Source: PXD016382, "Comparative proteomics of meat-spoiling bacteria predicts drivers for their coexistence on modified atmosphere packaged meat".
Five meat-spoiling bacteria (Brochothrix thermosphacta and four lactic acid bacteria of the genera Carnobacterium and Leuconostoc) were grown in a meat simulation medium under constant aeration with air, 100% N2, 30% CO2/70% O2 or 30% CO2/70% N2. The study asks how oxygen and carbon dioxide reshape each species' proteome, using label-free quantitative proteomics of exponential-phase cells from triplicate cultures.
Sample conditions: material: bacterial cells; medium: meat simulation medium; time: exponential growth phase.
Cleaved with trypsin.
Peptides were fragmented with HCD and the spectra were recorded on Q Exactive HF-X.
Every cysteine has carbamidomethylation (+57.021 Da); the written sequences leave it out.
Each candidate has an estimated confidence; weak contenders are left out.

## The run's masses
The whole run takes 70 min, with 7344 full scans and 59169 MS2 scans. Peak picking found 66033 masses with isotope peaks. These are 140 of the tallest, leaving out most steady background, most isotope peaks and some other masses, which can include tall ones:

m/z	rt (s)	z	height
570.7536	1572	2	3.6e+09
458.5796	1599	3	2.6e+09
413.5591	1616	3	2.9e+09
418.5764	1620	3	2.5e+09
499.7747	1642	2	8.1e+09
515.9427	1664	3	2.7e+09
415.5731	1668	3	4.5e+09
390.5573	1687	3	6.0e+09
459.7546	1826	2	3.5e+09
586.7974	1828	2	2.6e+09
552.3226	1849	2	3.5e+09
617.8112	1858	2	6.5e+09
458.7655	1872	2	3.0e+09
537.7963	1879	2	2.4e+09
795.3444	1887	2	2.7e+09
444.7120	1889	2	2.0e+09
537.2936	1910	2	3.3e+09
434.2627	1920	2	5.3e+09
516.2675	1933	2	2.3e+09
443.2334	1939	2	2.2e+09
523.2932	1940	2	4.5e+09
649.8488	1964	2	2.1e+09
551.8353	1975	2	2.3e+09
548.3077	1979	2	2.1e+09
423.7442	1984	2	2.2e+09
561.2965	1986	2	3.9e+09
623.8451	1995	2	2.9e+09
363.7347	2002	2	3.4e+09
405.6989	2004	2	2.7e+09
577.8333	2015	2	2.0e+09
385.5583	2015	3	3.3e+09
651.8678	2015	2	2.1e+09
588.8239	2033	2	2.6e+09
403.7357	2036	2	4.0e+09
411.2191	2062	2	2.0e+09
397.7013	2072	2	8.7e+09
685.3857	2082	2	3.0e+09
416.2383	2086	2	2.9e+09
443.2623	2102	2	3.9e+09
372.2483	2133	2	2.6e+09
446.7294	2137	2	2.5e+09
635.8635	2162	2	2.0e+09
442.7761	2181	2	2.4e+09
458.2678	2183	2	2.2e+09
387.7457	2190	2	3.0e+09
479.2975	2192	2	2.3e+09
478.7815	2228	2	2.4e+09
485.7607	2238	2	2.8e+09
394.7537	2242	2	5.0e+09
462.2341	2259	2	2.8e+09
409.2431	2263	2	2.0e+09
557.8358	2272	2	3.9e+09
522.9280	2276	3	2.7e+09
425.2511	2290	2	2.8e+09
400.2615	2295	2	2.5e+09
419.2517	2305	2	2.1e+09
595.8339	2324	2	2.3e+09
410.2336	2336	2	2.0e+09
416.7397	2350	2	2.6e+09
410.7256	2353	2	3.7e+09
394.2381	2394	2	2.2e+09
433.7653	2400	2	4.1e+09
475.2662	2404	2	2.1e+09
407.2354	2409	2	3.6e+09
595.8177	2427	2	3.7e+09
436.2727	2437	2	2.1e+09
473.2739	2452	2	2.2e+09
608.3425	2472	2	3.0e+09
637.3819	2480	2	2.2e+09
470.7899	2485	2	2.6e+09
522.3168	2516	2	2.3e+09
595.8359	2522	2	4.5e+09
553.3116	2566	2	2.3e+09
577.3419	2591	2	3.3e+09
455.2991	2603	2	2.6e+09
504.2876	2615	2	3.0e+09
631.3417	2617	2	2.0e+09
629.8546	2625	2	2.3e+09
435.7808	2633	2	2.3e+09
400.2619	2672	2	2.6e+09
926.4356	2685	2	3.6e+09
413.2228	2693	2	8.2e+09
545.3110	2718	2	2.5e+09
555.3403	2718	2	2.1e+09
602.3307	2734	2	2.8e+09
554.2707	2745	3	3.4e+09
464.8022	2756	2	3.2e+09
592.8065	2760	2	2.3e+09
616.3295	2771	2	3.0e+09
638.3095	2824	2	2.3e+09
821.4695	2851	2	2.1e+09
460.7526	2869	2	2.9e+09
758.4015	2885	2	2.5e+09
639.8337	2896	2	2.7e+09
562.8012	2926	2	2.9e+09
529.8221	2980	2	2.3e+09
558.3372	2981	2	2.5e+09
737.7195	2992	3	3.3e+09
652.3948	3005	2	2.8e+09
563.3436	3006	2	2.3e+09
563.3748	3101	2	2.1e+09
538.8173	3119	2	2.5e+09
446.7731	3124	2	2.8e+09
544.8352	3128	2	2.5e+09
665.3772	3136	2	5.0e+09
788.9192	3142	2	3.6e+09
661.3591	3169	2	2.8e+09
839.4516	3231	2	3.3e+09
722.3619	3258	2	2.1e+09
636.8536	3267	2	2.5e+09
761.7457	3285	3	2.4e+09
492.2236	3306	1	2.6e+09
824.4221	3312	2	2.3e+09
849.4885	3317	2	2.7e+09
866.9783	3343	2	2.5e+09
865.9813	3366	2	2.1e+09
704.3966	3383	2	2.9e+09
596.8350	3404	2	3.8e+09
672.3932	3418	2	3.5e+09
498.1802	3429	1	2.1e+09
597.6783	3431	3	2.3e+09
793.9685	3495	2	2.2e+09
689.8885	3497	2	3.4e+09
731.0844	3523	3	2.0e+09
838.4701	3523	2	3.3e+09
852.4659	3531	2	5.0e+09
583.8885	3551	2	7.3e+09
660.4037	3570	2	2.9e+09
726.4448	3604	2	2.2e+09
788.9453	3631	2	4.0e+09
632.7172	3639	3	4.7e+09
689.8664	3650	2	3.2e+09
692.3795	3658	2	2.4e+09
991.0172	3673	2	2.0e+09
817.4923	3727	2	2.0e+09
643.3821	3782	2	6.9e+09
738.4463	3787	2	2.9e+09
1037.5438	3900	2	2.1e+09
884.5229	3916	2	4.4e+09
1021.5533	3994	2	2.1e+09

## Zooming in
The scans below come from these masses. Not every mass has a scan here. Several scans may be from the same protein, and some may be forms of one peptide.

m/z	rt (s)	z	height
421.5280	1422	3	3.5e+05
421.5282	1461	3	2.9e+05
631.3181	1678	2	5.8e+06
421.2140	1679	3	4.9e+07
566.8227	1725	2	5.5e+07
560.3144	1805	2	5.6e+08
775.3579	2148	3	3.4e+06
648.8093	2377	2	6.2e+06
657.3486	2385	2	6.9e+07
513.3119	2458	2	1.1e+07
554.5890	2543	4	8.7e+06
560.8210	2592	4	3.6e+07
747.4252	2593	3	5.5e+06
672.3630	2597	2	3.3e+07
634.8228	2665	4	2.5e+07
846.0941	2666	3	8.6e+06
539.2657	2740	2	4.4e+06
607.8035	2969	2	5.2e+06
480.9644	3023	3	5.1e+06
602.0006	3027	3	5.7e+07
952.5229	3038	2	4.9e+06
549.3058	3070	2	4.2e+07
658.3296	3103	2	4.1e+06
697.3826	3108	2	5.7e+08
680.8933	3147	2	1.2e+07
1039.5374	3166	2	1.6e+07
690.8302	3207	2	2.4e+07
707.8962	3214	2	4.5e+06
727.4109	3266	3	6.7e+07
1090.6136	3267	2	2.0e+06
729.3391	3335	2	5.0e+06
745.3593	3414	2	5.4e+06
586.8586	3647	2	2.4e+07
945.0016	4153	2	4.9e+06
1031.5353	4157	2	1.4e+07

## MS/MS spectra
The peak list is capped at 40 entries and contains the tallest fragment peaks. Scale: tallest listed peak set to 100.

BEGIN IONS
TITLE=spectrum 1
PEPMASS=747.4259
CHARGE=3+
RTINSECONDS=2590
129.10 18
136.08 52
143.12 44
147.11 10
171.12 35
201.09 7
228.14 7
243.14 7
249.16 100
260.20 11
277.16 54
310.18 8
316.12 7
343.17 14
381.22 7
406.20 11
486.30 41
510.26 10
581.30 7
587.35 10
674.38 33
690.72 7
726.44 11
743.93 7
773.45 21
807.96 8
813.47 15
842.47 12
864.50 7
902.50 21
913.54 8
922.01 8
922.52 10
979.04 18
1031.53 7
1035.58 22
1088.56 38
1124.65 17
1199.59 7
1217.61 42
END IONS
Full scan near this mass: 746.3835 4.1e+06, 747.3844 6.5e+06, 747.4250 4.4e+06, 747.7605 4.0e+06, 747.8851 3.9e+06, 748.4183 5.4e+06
Peptide call: AVLNDLQAYKPGKPIEEVQK (0.90)
Source protein: Histidinol-phosphate aminotransferase (hisC, A0A1D2LKE4)
Identified fragments:
y1	147.11
y7	842.47
y10	1124.65
y13++	743.93
y14++	807.96
y15++	864.50
y16++	922.01
y17++	979.04
y18++	1035.58
y18+++	690.72
b2	171.12
y1-H2O	129.10
b4-NH3	381.22
a2	143.12
int LND	343.17
imm. Y	136.08
y16++ isotope	922.52
Likely also present: YLEGEEVSTPELK, 2+, precursor 747.38. Ions: y2 260.20, b2 277.16, b3 406.20, y4 486.30, y5 587.35, y6 674.38, y7 773.45, y8 902.50, y9 1031.53, y10 1088.56, y11 1217.61

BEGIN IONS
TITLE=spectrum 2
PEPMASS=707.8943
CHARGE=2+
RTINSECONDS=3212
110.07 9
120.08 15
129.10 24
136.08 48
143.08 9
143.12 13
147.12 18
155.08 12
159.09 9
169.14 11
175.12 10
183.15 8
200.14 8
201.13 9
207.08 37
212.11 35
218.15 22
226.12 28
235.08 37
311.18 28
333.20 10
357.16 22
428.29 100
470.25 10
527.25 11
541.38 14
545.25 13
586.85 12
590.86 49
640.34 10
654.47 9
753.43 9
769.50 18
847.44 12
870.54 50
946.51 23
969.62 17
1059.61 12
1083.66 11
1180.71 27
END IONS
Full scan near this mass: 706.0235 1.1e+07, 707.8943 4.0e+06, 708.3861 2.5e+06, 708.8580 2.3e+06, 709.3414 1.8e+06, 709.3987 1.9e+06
Peptide call: M(+15.99)SPNVTDIIPIAK (0.99)
Source protein: Dihydroorotate dehydrogenase (pyrD, A0A1D2LED0)
Identified fragments:
y1	147.12
y2	218.15
y4	428.29
y5	541.38
y6	654.47
y7	769.50
y8	870.54
y9	969.62
y10	1083.66
y11	1180.71
y11++	590.86
b2	235.08
b5	545.25
y1-H2O	129.10
y2-H2O	200.14
y2-NH3	201.13
a2	207.08
int PN	212.11
int PNV	311.18
int PNVTD	527.25
int PNVTDI	640.34

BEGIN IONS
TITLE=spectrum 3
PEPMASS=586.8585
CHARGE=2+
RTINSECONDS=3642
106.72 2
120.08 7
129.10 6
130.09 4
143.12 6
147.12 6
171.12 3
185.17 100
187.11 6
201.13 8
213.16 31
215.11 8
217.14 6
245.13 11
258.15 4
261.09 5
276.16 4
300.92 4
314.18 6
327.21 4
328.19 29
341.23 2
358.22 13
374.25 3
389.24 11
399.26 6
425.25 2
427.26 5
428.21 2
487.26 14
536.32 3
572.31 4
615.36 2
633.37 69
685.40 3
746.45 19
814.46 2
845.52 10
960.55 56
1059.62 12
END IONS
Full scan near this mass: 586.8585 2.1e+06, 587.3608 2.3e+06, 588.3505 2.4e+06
Peptide call: IVDVLPFLEK (0.99)
Source protein: GNAT family N-acetyltransferase (CNY62_07445, A0A1D2L1U7)
Identified fragments:
y1	147.12
y2	276.16
y3	389.24
y4	536.32
y5	633.37
y6	746.45
y7	845.52
y8	960.55
y9	1059.62
b2	213.16
b3	328.19
b4	427.26
y1-H2O	129.10
y1-NH3	130.09
y2-H2O	258.15
y5-H2O	615.36
a2	185.17
a4	399.26
int VD-CO	187.11
int VD	215.11
int PF-CO	217.14
int PF	245.13
int VDV	314.18
int LPF	358.22
int DVLP	425.25
int PFLE	487.26
imm. F	120.08

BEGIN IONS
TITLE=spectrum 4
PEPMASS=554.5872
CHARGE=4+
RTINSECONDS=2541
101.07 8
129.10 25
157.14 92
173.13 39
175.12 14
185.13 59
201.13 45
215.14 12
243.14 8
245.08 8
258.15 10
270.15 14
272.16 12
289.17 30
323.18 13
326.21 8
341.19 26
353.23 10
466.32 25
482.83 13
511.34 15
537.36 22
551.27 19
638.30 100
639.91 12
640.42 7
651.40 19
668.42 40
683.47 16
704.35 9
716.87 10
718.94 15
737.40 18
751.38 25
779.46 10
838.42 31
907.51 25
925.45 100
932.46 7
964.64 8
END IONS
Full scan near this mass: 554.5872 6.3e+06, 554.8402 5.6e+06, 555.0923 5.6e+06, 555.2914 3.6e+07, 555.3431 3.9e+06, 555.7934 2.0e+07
Peptide call: RPVIANQTGGLSGPAIKPVAIR (0.99)
Source protein: Dihydroorotate dehydrogenase (pyrD, A0A1D2LED0)
Identified fragments:
y1	175.12
y6	683.47
y9	964.64
y9++	482.83
y10++	511.34
y13++	639.91
y14++	668.42
y15++	718.94
b3	353.23
b4	466.32
b5	537.36
b6	651.40
b6++	326.21
b7	779.46
int GLS	258.15
imm. Q	101.07

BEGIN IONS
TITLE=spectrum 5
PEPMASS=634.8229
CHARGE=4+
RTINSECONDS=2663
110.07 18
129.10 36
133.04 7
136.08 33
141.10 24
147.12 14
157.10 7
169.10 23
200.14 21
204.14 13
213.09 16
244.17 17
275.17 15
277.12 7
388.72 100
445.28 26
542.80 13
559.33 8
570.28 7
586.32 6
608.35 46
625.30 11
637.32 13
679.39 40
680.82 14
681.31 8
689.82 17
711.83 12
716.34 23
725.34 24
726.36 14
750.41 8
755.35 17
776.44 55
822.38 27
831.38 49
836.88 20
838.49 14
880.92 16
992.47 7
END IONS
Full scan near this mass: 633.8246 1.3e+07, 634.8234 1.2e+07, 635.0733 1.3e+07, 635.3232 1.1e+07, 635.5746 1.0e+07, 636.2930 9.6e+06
Peptide call: EFVGHGVGPTMHEAPDVPAYGLAGK (0.99)
Source protein: Methionine aminopeptidase (map, A0A1D2LYX7)
Identified fragments:
y1	147.12
y2	204.14
y3	275.17
y5	445.28
y6	608.35
y7	679.39
y8	776.44
y8++	388.72
b2	277.12
b5	570.28
b12++	625.30
b13++	689.82
b14++	725.34
b16++	831.38
b17++	880.92
y1-H2O	129.10
b13-H2O++	680.82
b14-H2O++	716.34
b16-H2O++	822.38
int AP-CO	141.10
int VG	157.10
int AP	169.10
int PD	213.09
imm. H	110.07
imm. Y	136.08

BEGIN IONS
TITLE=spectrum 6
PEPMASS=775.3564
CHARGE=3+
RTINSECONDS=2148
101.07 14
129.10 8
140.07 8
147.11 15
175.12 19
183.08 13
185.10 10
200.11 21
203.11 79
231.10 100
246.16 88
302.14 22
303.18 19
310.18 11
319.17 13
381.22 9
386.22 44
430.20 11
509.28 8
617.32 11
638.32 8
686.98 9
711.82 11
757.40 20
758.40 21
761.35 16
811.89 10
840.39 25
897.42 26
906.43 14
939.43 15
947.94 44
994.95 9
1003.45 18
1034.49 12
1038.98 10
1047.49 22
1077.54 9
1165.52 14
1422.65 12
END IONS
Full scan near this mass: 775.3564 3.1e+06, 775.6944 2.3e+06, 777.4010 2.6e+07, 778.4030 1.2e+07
Peptide call: TEAQTNGTVEQMQMHEQAYK (0.99)
Source protein: Helicase-exonuclease AddAB subunit AddB (addB, A0A1D2LUC4)
Identified fragments:
y1	147.11
y2	310.18
y3	381.22
y4	509.28
y5	638.32
y7	906.43
y8	1034.49
y9	1165.52
y11	1422.65
y11++	711.82
y12++	761.35
y13++	811.89
y14++	840.39
y15++	897.42
y16++	947.94
y18++	1047.49
b2	231.10
b3	302.14
b4	430.20
y1-H2O	129.10
y16-NH3++	939.43
y17-NH3++	1003.45
y18-NH3++	1038.98
a2	203.11
int AQ	200.11
imm. Q	101.07

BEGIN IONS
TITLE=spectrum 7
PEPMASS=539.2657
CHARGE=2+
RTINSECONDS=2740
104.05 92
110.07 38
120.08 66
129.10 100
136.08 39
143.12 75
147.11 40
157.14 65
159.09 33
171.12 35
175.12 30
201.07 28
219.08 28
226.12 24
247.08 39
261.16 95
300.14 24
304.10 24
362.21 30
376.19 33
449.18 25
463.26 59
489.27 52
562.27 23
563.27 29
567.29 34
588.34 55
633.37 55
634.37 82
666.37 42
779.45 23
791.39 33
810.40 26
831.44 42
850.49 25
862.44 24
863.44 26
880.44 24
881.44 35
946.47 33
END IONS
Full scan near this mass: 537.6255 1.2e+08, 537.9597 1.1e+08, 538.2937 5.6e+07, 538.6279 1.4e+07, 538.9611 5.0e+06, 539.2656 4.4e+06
Peptide call: MDGWVLDNK (0.99)
Source protein: Helicase-exonuclease AddAB subunit AddB (addB, A0A1D2LUC4)
Identified fragments:
y1	147.11
y2	261.16
y3	376.19
y4	489.27
y5	588.34
y7	831.44
y8	946.47
b2	247.08
b3	304.10
y1-H2O	129.10
a2	219.08
imm. M	104.05
imm. W	159.09
Likely also present: MPALVAAYSR, 2+, precursor 539.80. Ions: y1 175.12, b3 300.14, y5 567.29, y6 666.37, y7 779.45, y8 850.49

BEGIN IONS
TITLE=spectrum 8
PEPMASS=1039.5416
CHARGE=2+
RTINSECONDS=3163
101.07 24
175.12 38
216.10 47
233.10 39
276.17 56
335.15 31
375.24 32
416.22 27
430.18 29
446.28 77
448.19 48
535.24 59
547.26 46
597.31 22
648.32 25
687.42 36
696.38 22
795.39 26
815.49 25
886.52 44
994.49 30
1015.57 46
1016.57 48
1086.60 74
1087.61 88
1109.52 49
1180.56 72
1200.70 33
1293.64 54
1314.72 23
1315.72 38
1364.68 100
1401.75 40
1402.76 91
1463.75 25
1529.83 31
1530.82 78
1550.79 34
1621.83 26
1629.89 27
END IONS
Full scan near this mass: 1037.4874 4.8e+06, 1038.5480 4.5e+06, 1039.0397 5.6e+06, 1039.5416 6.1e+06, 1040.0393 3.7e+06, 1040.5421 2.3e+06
Peptide call: VAQSAASVALADQAFIAECR (0.90)
Source protein: Histidinol-phosphate aminotransferase (hisC, A0A1D2LKE4)
Identified fragments:
y1	175.12
y2	335.15
y4	535.24
y5	648.32
y6	795.39
y8	994.49
y9	1109.52
y10	1180.56
y11	1293.64
y12	1364.68
y13	1463.75
y14	1550.79
y15	1621.83
b7-H2O	597.31
b8-H2O	696.38
imm. Q	101.07
Likely also present: MTSQVQSDIAEAQQIAVTR, 2+, precursor 1038.54. Ions: b2 233.10, y2 276.17, y3 375.24, y4 446.28, b4 448.19, b5 547.26, y6 687.42, y7 815.49, y8 886.52, y9 1015.57, y10 1086.60, y12 1314.72, y13 1401.75

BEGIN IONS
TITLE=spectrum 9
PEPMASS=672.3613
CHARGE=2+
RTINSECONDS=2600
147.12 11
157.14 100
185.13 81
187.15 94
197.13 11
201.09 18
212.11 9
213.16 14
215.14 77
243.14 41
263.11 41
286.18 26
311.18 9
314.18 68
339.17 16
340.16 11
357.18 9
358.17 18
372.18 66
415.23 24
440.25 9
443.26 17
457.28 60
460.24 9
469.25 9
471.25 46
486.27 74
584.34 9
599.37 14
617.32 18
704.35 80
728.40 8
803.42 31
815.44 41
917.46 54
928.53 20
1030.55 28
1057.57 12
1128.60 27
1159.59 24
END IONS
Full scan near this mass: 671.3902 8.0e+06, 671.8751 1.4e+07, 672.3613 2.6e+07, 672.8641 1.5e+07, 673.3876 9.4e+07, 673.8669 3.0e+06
Peptide call: AIELNVSCPNVK (0.99)
Source protein: Dihydroorotate dehydrogenase (pyrD, A0A1D2LED0)
Identified fragments:
y1	147.12
y4	457.28
y5	617.32
y6	704.35
y7	803.42
y8	917.46
y9	1030.55
y10	1159.59
b2	185.13
b3	314.18
y4-NH3	440.25
a2	157.14
a3	286.18
int PN	212.11
int IE-CO	215.14
int IE	243.14
int PNV	311.18
int ELN-H2O	339.17
int ELN	357.18

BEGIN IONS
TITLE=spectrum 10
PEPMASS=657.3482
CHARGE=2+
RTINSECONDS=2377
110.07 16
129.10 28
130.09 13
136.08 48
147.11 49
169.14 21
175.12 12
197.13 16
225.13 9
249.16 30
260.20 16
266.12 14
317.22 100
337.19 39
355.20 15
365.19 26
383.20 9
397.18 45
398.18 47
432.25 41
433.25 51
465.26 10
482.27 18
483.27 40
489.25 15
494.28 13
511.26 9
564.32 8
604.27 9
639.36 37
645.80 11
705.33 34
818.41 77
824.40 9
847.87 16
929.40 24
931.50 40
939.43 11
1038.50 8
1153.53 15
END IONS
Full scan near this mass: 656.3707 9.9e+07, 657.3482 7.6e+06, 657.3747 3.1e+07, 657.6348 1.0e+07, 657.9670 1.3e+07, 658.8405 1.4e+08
Peptide call: EGPVILTDQGER (0.99)
Source protein: Methionine aminopeptidase (map, A0A1D2LYX7)
Identified fragments:
y1	175.12
y4	489.25
y5	604.27
y6	705.33
y7	818.41
y8	931.50
y10++	564.32
b4	383.20
b3-H2O	266.12
b4-H2O	365.19
a4	355.20

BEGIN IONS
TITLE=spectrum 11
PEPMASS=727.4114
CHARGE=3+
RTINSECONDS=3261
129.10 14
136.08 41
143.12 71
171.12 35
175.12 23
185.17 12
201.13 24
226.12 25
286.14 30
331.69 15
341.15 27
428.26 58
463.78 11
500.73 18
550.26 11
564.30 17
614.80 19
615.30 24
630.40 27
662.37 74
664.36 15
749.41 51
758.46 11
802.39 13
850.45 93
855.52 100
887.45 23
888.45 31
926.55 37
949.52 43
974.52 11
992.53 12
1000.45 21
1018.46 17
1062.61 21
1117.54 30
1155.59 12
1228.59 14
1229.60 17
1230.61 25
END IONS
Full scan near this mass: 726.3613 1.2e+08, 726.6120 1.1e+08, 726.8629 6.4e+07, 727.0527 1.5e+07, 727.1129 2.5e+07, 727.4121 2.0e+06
Peptide call: IGDIGHAIQSYVAPQGLSVVR (0.90)
Source protein: Methionine aminopeptidase (map, A0A1D2LYX7)
Identified fragments:
y1	175.12
y6	630.40
y7	758.46
y8	855.52
y8++	428.26
y9	926.55
y9++	463.78
b2	171.12
b3	286.14
b10	992.53
b11	1155.59
b10-H2O	974.52
a2	143.12
int LS	201.13
int PQ	226.12
imm. Y	136.08
Likely also present: KMDEQGIESVLVTSPYNLR, 3+, precursor 727.05. Ions: y5 662.37, y6 749.41, b7 802.39, y7 850.45, y8 949.52, b9 1018.46, y9 1062.61, b10 1117.54, b11 1230.61

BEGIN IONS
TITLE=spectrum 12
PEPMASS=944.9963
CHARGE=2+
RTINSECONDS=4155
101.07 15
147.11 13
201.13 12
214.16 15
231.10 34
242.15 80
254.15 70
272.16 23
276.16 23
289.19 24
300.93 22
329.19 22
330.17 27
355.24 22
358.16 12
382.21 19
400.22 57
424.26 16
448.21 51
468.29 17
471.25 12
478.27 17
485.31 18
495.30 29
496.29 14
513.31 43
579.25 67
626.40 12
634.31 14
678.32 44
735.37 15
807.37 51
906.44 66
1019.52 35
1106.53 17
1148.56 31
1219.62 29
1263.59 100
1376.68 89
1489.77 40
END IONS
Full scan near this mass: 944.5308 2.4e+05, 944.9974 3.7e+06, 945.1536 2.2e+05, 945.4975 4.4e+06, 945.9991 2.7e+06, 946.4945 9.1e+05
Peptide call: ASIQLLDEIVEVMGDEK (0.99)
Source protein: Helicase-exonuclease AddAB subunit AddB (addB, A0A1D2LUC4)
Identified fragments:
y1	147.11
y2	276.16
y4	448.21
y5	579.25
y6	678.32
y7	807.37
y8	906.44
y9	1019.52
y10	1148.56
y11	1263.59
y12	1376.68
y13	1489.77
b3	272.16
b4	400.22
b5	513.31
b6	626.40
b3-H2O	254.15
b4-H2O	382.21
b5-H2O	495.30
b5-NH3	496.29
a5	485.31
int SI	201.13
int IQ-CO	214.16
int IQ	242.15
int SIQ	329.19
int IQL	355.24
int LDE	358.16
int LLDE	471.25
imm. Q	101.07
Likely also present: TEVLNILEELTGSDEVK, 2+, precursor 945.00. Ions: b2 231.10, b3 330.17, y6 634.31, y7 735.37, y10 1106.53, y11 1219.62

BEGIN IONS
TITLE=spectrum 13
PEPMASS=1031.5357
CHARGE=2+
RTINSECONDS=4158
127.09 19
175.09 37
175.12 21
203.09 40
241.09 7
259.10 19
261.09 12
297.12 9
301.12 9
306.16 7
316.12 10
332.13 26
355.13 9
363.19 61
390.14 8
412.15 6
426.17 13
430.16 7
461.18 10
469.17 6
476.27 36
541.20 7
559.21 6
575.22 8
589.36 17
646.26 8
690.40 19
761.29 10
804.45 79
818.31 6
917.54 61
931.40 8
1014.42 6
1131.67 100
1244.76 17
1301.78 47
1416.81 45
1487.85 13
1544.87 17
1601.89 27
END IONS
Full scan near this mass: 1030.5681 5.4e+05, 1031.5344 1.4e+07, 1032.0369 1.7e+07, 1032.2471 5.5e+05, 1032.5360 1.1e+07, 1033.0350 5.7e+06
Peptide call: AMEEGGADGLTLINTLLGMR (0.99)
Source protein: Dihydroorotate dehydrogenase (pyrD, A0A1D2LED0)
Identified fragments:
y1	175.12
y2	306.16
y3	363.19
y4	476.27
y5	589.36
y6	690.40
y7	804.45
y8	917.54
y10	1131.67
y11	1244.76
y12	1301.78
y13	1416.81
y14	1487.85
y15	1544.87
y16	1601.89
b2	203.09
b3	332.13
b4	461.18
b6	575.22
b7	646.26
b8	761.29
b9	818.31
b10	931.40
a2	175.09
int EE-H2O	241.09
int EE	259.10
int ME	261.09
int GGAD	301.12
int EEG	316.12
int MEE	390.14

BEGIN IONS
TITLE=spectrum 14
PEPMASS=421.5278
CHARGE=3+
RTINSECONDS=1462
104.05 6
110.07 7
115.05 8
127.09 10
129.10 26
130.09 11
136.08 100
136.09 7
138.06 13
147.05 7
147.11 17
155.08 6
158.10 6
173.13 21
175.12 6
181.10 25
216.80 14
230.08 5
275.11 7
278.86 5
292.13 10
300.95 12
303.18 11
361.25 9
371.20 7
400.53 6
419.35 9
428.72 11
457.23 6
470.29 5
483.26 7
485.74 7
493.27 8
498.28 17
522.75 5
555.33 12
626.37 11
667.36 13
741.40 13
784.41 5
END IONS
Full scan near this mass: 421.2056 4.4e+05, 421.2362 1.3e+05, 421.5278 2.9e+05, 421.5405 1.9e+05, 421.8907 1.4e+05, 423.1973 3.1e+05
Peptide call: AM(+15.99)MEAVDHNTK (0.50); else AMM(+15.99)EAVDHNTK (0.35)
Source protein: Histidinol-phosphate aminotransferase (hisC, A0A1D2LKE4)
Identified fragments (top candidate):
y1	147.11
y7	784.41
y8++	457.23
y9++	522.75
y1-NH3	130.09
b2-CH4SO	155.08
imm. M	104.05
imm. H	110.07

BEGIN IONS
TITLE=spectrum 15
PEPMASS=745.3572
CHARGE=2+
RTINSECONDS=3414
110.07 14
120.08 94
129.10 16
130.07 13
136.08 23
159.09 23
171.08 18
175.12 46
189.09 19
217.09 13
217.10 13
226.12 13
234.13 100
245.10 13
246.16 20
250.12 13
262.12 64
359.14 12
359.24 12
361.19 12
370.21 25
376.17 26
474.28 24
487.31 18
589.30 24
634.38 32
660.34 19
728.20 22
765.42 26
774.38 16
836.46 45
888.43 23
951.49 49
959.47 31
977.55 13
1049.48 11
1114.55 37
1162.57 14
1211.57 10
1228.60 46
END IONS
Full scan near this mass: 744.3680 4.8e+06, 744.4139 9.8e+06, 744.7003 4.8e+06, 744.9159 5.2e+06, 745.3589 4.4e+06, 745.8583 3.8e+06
Peptide call: NFNYDAMFQIAR (0.99)
Source protein: Helicase-exonuclease AddAB subunit AddB (addB, A0A1D2LUC4)
Identified fragments:
y1	175.12
y2	246.16
y3	359.24
y4	487.31
y5	634.38
y6	765.42
y7	836.46
y8	951.49
y9	1114.55
y10	1228.60
b2	262.12
b3	376.17
y10-NH3	1211.57
b2-NH3	245.10
b3-NH3	359.14
a2	234.13
imm. F	120.08
imm. Y	136.08

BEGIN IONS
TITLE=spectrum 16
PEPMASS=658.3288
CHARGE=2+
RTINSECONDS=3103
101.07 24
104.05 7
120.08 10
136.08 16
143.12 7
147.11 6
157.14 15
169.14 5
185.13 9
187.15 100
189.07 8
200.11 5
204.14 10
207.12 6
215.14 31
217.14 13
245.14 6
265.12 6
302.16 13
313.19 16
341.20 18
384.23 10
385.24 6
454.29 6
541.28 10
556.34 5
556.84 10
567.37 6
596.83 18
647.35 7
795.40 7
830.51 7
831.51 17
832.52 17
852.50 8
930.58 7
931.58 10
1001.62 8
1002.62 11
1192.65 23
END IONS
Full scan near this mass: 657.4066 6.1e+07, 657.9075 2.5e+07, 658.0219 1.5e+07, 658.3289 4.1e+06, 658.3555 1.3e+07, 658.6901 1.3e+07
Peptide call: FSPSNFEVGFGK (0.90)
Source protein: Helicase-exonuclease AddAB subunit AddB (addB, A0A1D2LUC4)
Identified fragments:
y1	147.11
y2	204.14
y10++	541.28
a2	207.12
imm. F	120.08

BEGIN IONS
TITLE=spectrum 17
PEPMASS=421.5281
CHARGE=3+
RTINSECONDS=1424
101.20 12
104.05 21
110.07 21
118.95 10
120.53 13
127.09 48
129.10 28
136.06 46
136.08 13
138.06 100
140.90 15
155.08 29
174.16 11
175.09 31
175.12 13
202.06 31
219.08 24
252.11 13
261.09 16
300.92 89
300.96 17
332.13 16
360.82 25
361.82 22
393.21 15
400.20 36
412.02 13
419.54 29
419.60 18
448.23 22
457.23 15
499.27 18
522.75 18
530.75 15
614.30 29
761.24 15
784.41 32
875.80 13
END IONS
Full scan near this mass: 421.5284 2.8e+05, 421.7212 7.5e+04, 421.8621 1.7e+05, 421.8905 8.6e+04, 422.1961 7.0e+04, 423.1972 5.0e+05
Peptide call: AM(+15.99)MEAVDHNTK (0.80); else AMM(+15.99)EAVDHNTK (0.05)
Source protein: Histidinol-phosphate aminotransferase (hisC, A0A1D2LKE4)
Identified fragments (top candidate):
y4	499.27
y8++	457.23
y9++	522.75
b2	219.08
y8-H2O++	448.23
imm. M	104.05
imm. H	110.07

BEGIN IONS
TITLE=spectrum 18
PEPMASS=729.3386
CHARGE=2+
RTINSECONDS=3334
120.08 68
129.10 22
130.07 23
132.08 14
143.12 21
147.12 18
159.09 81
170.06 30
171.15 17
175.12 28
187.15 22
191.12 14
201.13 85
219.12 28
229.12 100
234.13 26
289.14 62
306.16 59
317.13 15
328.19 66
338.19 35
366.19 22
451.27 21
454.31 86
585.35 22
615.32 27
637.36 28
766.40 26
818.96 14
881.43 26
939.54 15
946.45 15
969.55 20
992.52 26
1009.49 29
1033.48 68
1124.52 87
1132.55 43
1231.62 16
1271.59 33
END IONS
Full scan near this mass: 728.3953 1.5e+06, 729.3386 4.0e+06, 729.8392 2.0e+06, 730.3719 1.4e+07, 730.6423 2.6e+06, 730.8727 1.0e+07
Peptide call: WFDQDEWIYR (0.99)
Source protein: Helicase-exonuclease AddAB subunit AddB (addB, A0A1D2LUC4)
Identified fragments:
y1	175.12
y2	338.19
y3	451.27
y4	637.36
y5	766.40
y6	881.43
y7	1009.49
y8	1124.52
y9	1271.59
a2	306.16
imm. F	120.08
imm. W	159.09

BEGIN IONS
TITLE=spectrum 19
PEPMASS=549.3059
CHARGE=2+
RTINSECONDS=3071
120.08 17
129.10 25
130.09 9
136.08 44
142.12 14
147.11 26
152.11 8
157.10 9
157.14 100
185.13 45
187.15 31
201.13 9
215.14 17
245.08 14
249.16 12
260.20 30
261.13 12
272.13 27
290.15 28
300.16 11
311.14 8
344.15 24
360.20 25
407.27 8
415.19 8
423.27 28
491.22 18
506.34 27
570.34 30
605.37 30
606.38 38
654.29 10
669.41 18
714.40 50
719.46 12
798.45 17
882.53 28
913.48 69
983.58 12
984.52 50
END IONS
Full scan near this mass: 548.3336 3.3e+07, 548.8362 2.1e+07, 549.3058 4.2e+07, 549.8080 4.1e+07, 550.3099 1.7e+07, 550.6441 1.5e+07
Peptide call: LADEVFYLK (0.99)
Source protein: GNAT family N-acetyltransferase (CNY62_07445, A0A1D2L1U7)
Identified fragments:
y1	147.11
y2	260.20
y3	423.27
y4	570.34
y5	669.41
y6	798.45
y7	913.48
y8	984.52
b2	185.13
b3	300.16
y1-H2O	129.10
y1-NH3	130.09
a2	157.14
int DE	245.08
int FY	311.14
int DEV	344.15
int ADEV	415.19
int DEVF	491.22
imm. F	120.08
imm. Y	136.08

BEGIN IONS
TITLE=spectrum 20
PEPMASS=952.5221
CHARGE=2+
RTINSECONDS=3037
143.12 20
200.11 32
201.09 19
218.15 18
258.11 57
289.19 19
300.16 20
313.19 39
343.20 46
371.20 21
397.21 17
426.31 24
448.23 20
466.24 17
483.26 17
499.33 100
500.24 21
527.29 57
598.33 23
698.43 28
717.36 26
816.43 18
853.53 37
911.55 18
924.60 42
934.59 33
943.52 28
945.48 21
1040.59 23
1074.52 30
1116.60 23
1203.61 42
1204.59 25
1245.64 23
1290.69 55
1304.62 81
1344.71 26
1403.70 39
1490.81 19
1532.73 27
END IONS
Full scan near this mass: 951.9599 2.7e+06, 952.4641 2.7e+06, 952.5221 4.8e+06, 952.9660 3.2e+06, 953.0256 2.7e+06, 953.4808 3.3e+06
Peptide call: QALTSLSYENVAQPLAAK (0.99)
Source protein: Helicase-exonuclease AddAB subunit AddB (addB, A0A1D2LUC4)
Identified fragments:
y2	218.15
y3	289.19
y5	499.33
y7	698.43
y9	911.55
y10	1040.59
y12	1290.69
y14	1490.81
b2	200.11
b3	313.19
b4-NH3	397.21
b5-H2O	483.26
parent-H2O++	943.52
Likely also present: AEGIEVTEEEVNEEVAR, 2+, precursor 951.96. Ions: b2 201.09, b3 258.11, b4 371.20, b5 500.24, y6 717.36, y7 816.43, y8 945.48, y9 1074.52, y11 1304.62, y13 1532.73

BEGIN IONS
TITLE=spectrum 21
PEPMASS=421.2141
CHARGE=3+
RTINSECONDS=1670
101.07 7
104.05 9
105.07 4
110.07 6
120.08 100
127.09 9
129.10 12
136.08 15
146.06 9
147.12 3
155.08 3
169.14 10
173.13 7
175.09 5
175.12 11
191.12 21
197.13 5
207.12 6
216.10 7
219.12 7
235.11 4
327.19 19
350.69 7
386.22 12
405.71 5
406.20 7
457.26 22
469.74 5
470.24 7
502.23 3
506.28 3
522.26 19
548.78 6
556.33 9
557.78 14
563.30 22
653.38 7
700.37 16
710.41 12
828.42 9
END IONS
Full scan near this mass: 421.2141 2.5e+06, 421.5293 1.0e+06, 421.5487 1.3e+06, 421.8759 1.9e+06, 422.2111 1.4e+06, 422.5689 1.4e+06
Peptide call: FASQQHGSMIR (0.99)
Source protein: GNAT family N-acetyltransferase (CNY62_07445, A0A1D2L1U7)
Identified fragments:
y1	175.12
y4	506.28
y5	563.30
y6	700.37
y6++	350.69
y7	828.42
y9++	522.26
y10++	557.78
b2	219.12
y7-H2O++	405.71
y7-NH3++	406.20
y8-H2O++	469.74
y8-NH3++	470.24
y10-H2O++	548.78
a2	191.12
int SQ	216.10
imm. Q	101.07
imm. M	104.05
imm. H	110.07
imm. F	120.08

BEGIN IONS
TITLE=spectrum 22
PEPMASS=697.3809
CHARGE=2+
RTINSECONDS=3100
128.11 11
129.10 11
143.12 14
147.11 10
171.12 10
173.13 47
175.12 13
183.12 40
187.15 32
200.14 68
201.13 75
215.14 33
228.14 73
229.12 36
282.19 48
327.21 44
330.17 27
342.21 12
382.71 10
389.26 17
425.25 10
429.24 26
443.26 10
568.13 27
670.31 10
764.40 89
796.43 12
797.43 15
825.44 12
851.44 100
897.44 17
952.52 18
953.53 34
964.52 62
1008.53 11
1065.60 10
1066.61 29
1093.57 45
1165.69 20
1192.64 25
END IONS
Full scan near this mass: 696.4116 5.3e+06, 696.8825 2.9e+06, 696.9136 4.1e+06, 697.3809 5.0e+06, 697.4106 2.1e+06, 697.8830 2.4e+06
Peptide call: GLLNVQVYSMNR (0.30)
Source protein: Helicase-exonuclease AddAB subunit AddB (addB, A0A1D2LUC4), if the peptide is right
Identified fragments:
y1	175.12
y5	670.31
y7	897.44
b2	171.12
a2	143.12

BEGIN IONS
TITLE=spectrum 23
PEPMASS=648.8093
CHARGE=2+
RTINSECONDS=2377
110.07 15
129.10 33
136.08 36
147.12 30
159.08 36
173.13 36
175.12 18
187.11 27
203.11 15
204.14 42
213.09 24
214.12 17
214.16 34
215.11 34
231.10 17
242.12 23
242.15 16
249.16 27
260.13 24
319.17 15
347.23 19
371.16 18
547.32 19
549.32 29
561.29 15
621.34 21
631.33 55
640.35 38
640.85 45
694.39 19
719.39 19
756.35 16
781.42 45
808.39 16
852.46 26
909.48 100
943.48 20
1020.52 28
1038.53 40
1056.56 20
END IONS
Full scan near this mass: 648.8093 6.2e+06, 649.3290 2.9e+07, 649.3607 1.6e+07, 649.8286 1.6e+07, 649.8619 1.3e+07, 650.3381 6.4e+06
Peptide call: SICQFDVANDK (0.60)
Source protein: Helicase-exonuclease AddAB subunit AddB (addB, A0A1D2LUC4), if the peptide is right
Identified fragments:
y1	147.12
y7	808.39
a2	173.13

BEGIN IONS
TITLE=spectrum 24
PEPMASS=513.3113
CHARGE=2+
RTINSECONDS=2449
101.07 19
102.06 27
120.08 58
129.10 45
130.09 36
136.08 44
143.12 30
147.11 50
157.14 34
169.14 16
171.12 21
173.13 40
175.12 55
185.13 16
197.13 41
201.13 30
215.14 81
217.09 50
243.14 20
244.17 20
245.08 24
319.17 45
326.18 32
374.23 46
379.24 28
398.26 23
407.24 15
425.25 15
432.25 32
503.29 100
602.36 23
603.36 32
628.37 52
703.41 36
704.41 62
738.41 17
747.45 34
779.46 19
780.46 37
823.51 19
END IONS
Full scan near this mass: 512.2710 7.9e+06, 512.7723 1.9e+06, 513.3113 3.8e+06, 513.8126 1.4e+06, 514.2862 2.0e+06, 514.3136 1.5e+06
Peptide call: AGLRPGWLR (0.90)
Source protein: Histidinol-phosphate aminotransferase (hisC, A0A1D2LKE4)
Identified fragments:
y5	628.37
b4	398.26
b7	738.41
a2	101.07

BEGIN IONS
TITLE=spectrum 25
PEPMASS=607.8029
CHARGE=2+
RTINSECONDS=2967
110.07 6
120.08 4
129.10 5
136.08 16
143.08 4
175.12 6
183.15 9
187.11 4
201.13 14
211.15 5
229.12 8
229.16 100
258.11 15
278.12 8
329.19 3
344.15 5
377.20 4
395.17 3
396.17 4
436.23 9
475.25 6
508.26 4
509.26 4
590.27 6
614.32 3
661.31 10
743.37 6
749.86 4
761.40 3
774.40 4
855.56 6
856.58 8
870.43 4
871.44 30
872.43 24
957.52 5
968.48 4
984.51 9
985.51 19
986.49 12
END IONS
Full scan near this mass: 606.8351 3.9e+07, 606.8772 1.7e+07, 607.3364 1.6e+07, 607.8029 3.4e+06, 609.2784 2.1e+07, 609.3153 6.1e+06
Peptide call: VEDPLADWNR (0.99)
Source protein: GNAT family N-acetyltransferase (CNY62_07445, A0A1D2L1U7)
Identified fragments:
y1	175.12
y3	475.25
y4	590.27
y5	661.31
y6	774.40
y7++	436.23
b2	229.12
b3	344.15
a2	201.13

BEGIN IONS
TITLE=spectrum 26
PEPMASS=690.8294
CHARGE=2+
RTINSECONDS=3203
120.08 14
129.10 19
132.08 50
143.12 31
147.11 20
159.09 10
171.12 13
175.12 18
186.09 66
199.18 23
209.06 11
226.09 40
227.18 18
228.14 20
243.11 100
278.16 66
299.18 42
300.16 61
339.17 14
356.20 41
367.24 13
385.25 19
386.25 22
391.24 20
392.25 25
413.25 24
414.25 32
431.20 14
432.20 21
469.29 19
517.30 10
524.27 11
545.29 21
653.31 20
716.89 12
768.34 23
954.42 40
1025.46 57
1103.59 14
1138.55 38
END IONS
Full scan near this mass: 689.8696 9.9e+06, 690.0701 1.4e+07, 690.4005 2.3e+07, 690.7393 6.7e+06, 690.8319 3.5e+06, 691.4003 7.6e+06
Peptide call: NQLAWDEYWR (0.99)
Source protein: GNAT family N-acetyltransferase (CNY62_07445, A0A1D2L1U7)
Identified fragments:
y1	175.12
y3	524.27
y4	653.31
y5	768.34
y6	954.42
y7	1025.46
y8	1138.55
b2	243.11
b3	356.20
b2-NH3	226.09
b3-NH3	339.17
imm. W	159.09

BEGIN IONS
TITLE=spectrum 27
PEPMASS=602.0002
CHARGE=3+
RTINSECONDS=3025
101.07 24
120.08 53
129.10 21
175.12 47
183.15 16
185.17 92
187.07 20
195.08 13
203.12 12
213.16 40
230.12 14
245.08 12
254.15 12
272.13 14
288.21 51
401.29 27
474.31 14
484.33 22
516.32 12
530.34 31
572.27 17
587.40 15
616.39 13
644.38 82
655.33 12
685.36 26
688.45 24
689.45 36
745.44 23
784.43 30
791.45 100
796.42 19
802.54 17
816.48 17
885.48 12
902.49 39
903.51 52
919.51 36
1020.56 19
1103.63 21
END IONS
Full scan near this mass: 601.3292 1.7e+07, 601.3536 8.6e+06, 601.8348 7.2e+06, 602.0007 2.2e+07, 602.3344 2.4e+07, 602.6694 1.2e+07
Peptide call: LVNKDDVTQFNELLR (0.99)
Source protein: GNAT family N-acetyltransferase (CNY62_07445, A0A1D2L1U7)
Identified fragments:
y1	175.12
y2	288.21
y3	401.29
y4	530.34
y5	644.38
y6	791.45
y7	919.51
y8	1020.56
y13++	796.42
b2	213.16
b6	685.36
b7	784.43
b8	885.48
a2	185.17
parent++	902.49
int TQ	230.12
imm. Q	101.07
imm. F	120.08
Likely also present: VGDELTLVVTR, 2+, precursor 601.35. Ions: b3 272.13, y4 474.31, y5 587.40, y6 688.45

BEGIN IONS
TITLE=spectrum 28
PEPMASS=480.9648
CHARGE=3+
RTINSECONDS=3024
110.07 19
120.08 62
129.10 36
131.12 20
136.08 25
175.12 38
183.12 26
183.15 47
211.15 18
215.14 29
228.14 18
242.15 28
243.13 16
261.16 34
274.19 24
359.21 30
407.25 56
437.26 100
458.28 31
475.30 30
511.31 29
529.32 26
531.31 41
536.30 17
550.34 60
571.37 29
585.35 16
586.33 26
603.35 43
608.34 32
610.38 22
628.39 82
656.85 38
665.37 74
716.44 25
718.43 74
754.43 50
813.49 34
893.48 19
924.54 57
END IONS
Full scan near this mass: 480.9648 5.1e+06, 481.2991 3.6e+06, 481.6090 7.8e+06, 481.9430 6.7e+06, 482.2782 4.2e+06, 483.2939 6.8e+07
Peptide call: KWLTVPLQTLNK (0.99)
Source protein: Helicase-exonuclease AddAB subunit AddB (addB, A0A1D2LUC4)
Identified fragments:
y2	261.16
y4	475.30
y5	603.35
y6	716.44
y7	813.49
y7++	407.25
b4	529.32
b5	628.39
y1-H2O	129.10
y5-NH3	586.33
b4-H2O	511.31
b5-H2O	610.38
Likely also present: LNGPHGIGFLYVR, 3+, precursor 481.61. Ions: y1 175.12, b2 228.14, y2 274.19, y3 437.26, y4 550.34, y6 754.43, b9 893.48, y8 924.54

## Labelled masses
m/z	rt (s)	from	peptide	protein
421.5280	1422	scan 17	AM(+15.99)MEAVDHNTK (site uncertain)	hisC
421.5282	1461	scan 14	AM(+15.99)MEAVDHNTK (site uncertain)	hisC
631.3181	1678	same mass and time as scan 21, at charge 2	FASQQHGSMIR	GNAT family N-acetyltransferase (A0A1D2L1U7)
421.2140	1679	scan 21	FASQQHGSMIR	GNAT family N-acetyltransferase (A0A1D2L1U7)
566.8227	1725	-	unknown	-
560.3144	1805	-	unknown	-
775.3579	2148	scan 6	TEAQTNGTVEQMQMHEQAYK	addB
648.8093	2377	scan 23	SICQFDVANDK (uncertain)	addB, if the peptide is right
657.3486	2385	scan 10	EGPVILTDQGER	map
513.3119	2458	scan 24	AGLRPGWLR	hisC
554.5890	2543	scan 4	RPVIANQTGGLSGPAIKPVAIR	pyrD
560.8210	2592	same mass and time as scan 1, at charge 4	AVLNDLQAYKPGKPIEEVQK	hisC
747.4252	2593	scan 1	AVLNDLQAYKPGKPIEEVQK	hisC
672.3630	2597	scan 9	AIELNVSCPNVK	pyrD
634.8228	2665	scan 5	EFVGHGVGPTMHEAPDVPAYGLAGK	map
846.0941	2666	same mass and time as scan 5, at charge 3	EFVGHGVGPTMHEAPDVPAYGLAGK	map
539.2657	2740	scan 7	MDGWVLDNK	addB
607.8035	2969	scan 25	VEDPLADWNR	GNAT family N-acetyltransferase (A0A1D2L1U7)
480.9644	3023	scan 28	KWLTVPLQTLNK	addB
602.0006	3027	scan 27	LVNKDDVTQFNELLR	GNAT family N-acetyltransferase (A0A1D2L1U7)
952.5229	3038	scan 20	QALTSLSYENVAQPLAAK	addB
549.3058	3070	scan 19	LADEVFYLK	GNAT family N-acetyltransferase (A0A1D2L1U7)
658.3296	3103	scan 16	FSPSNFEVGFGK	addB
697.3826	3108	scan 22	GLLNVQVYSMNR (only a guess)	addB, if the peptide is right
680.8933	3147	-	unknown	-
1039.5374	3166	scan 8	VAQSAASVALADQAFIAECR	hisC
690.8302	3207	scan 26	NQLAWDEYWR	GNAT family N-acetyltransferase (A0A1D2L1U7)
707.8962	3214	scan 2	M(+15.99)SPNVTDIIPIAK	pyrD
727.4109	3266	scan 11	IGDIGHAIQSYVAPQGLSVVR	map
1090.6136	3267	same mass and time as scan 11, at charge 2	IGDIGHAIQSYVAPQGLSVVR	map
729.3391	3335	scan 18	WFDQDEWIYR	addB
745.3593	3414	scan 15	NFNYDAMFQIAR	addB
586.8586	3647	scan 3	IVDVLPFLEK	GNAT family N-acetyltransferase (A0A1D2L1U7)
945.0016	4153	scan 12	ASIQLLDEIVEVMGDEK	addB
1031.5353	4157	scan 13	AMEEGGADGLTLINTLLGMR	pyrD

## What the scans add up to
- Scans 1, 8, 14, 17 and 24: 4 peptides of Histidinol-phosphate aminotransferase (hisC, A0A1D2LKE4). These scans cover residues 5-24, 144-154, 257-276 and 329-337 of its 359 residues.
- Scans 2, 4, 9 and 13: 4 peptides of Dihydroorotate dehydrogenase (pyrD, A0A1D2LED0). These scans cover residues 124-135, 167-199 and 206-227 of its 308 residues.
- Scans 3, 19, 21, 25, 26 and 27: 6 peptides of GNAT family N-acetyltransferase (CNY62_07445, A0A1D2L1U7). These scans cover residues 14-28, 185-205, 231-239, 297-306 and 323-332 of its 406 residues.
- Scans 5, 10 and 11: 3 peptides of Methionine aminopeptidase (map, A0A1D2LYX7). These scans cover residues 143-188 and 240-251 of its 254 residues.
- Scans 6, 7, 12, 15, 16, 18, 20 and 28: 8 peptides of Helicase-exonuclease AddAB subunit AddB (addB, A0A1D2LUC4). These scans cover residues 389-400, 435-444, 471-482, 515-551, 756-773, 904-915 and 1031-1039 of its 1160 residues. Scans 22 and 23 may belong here too.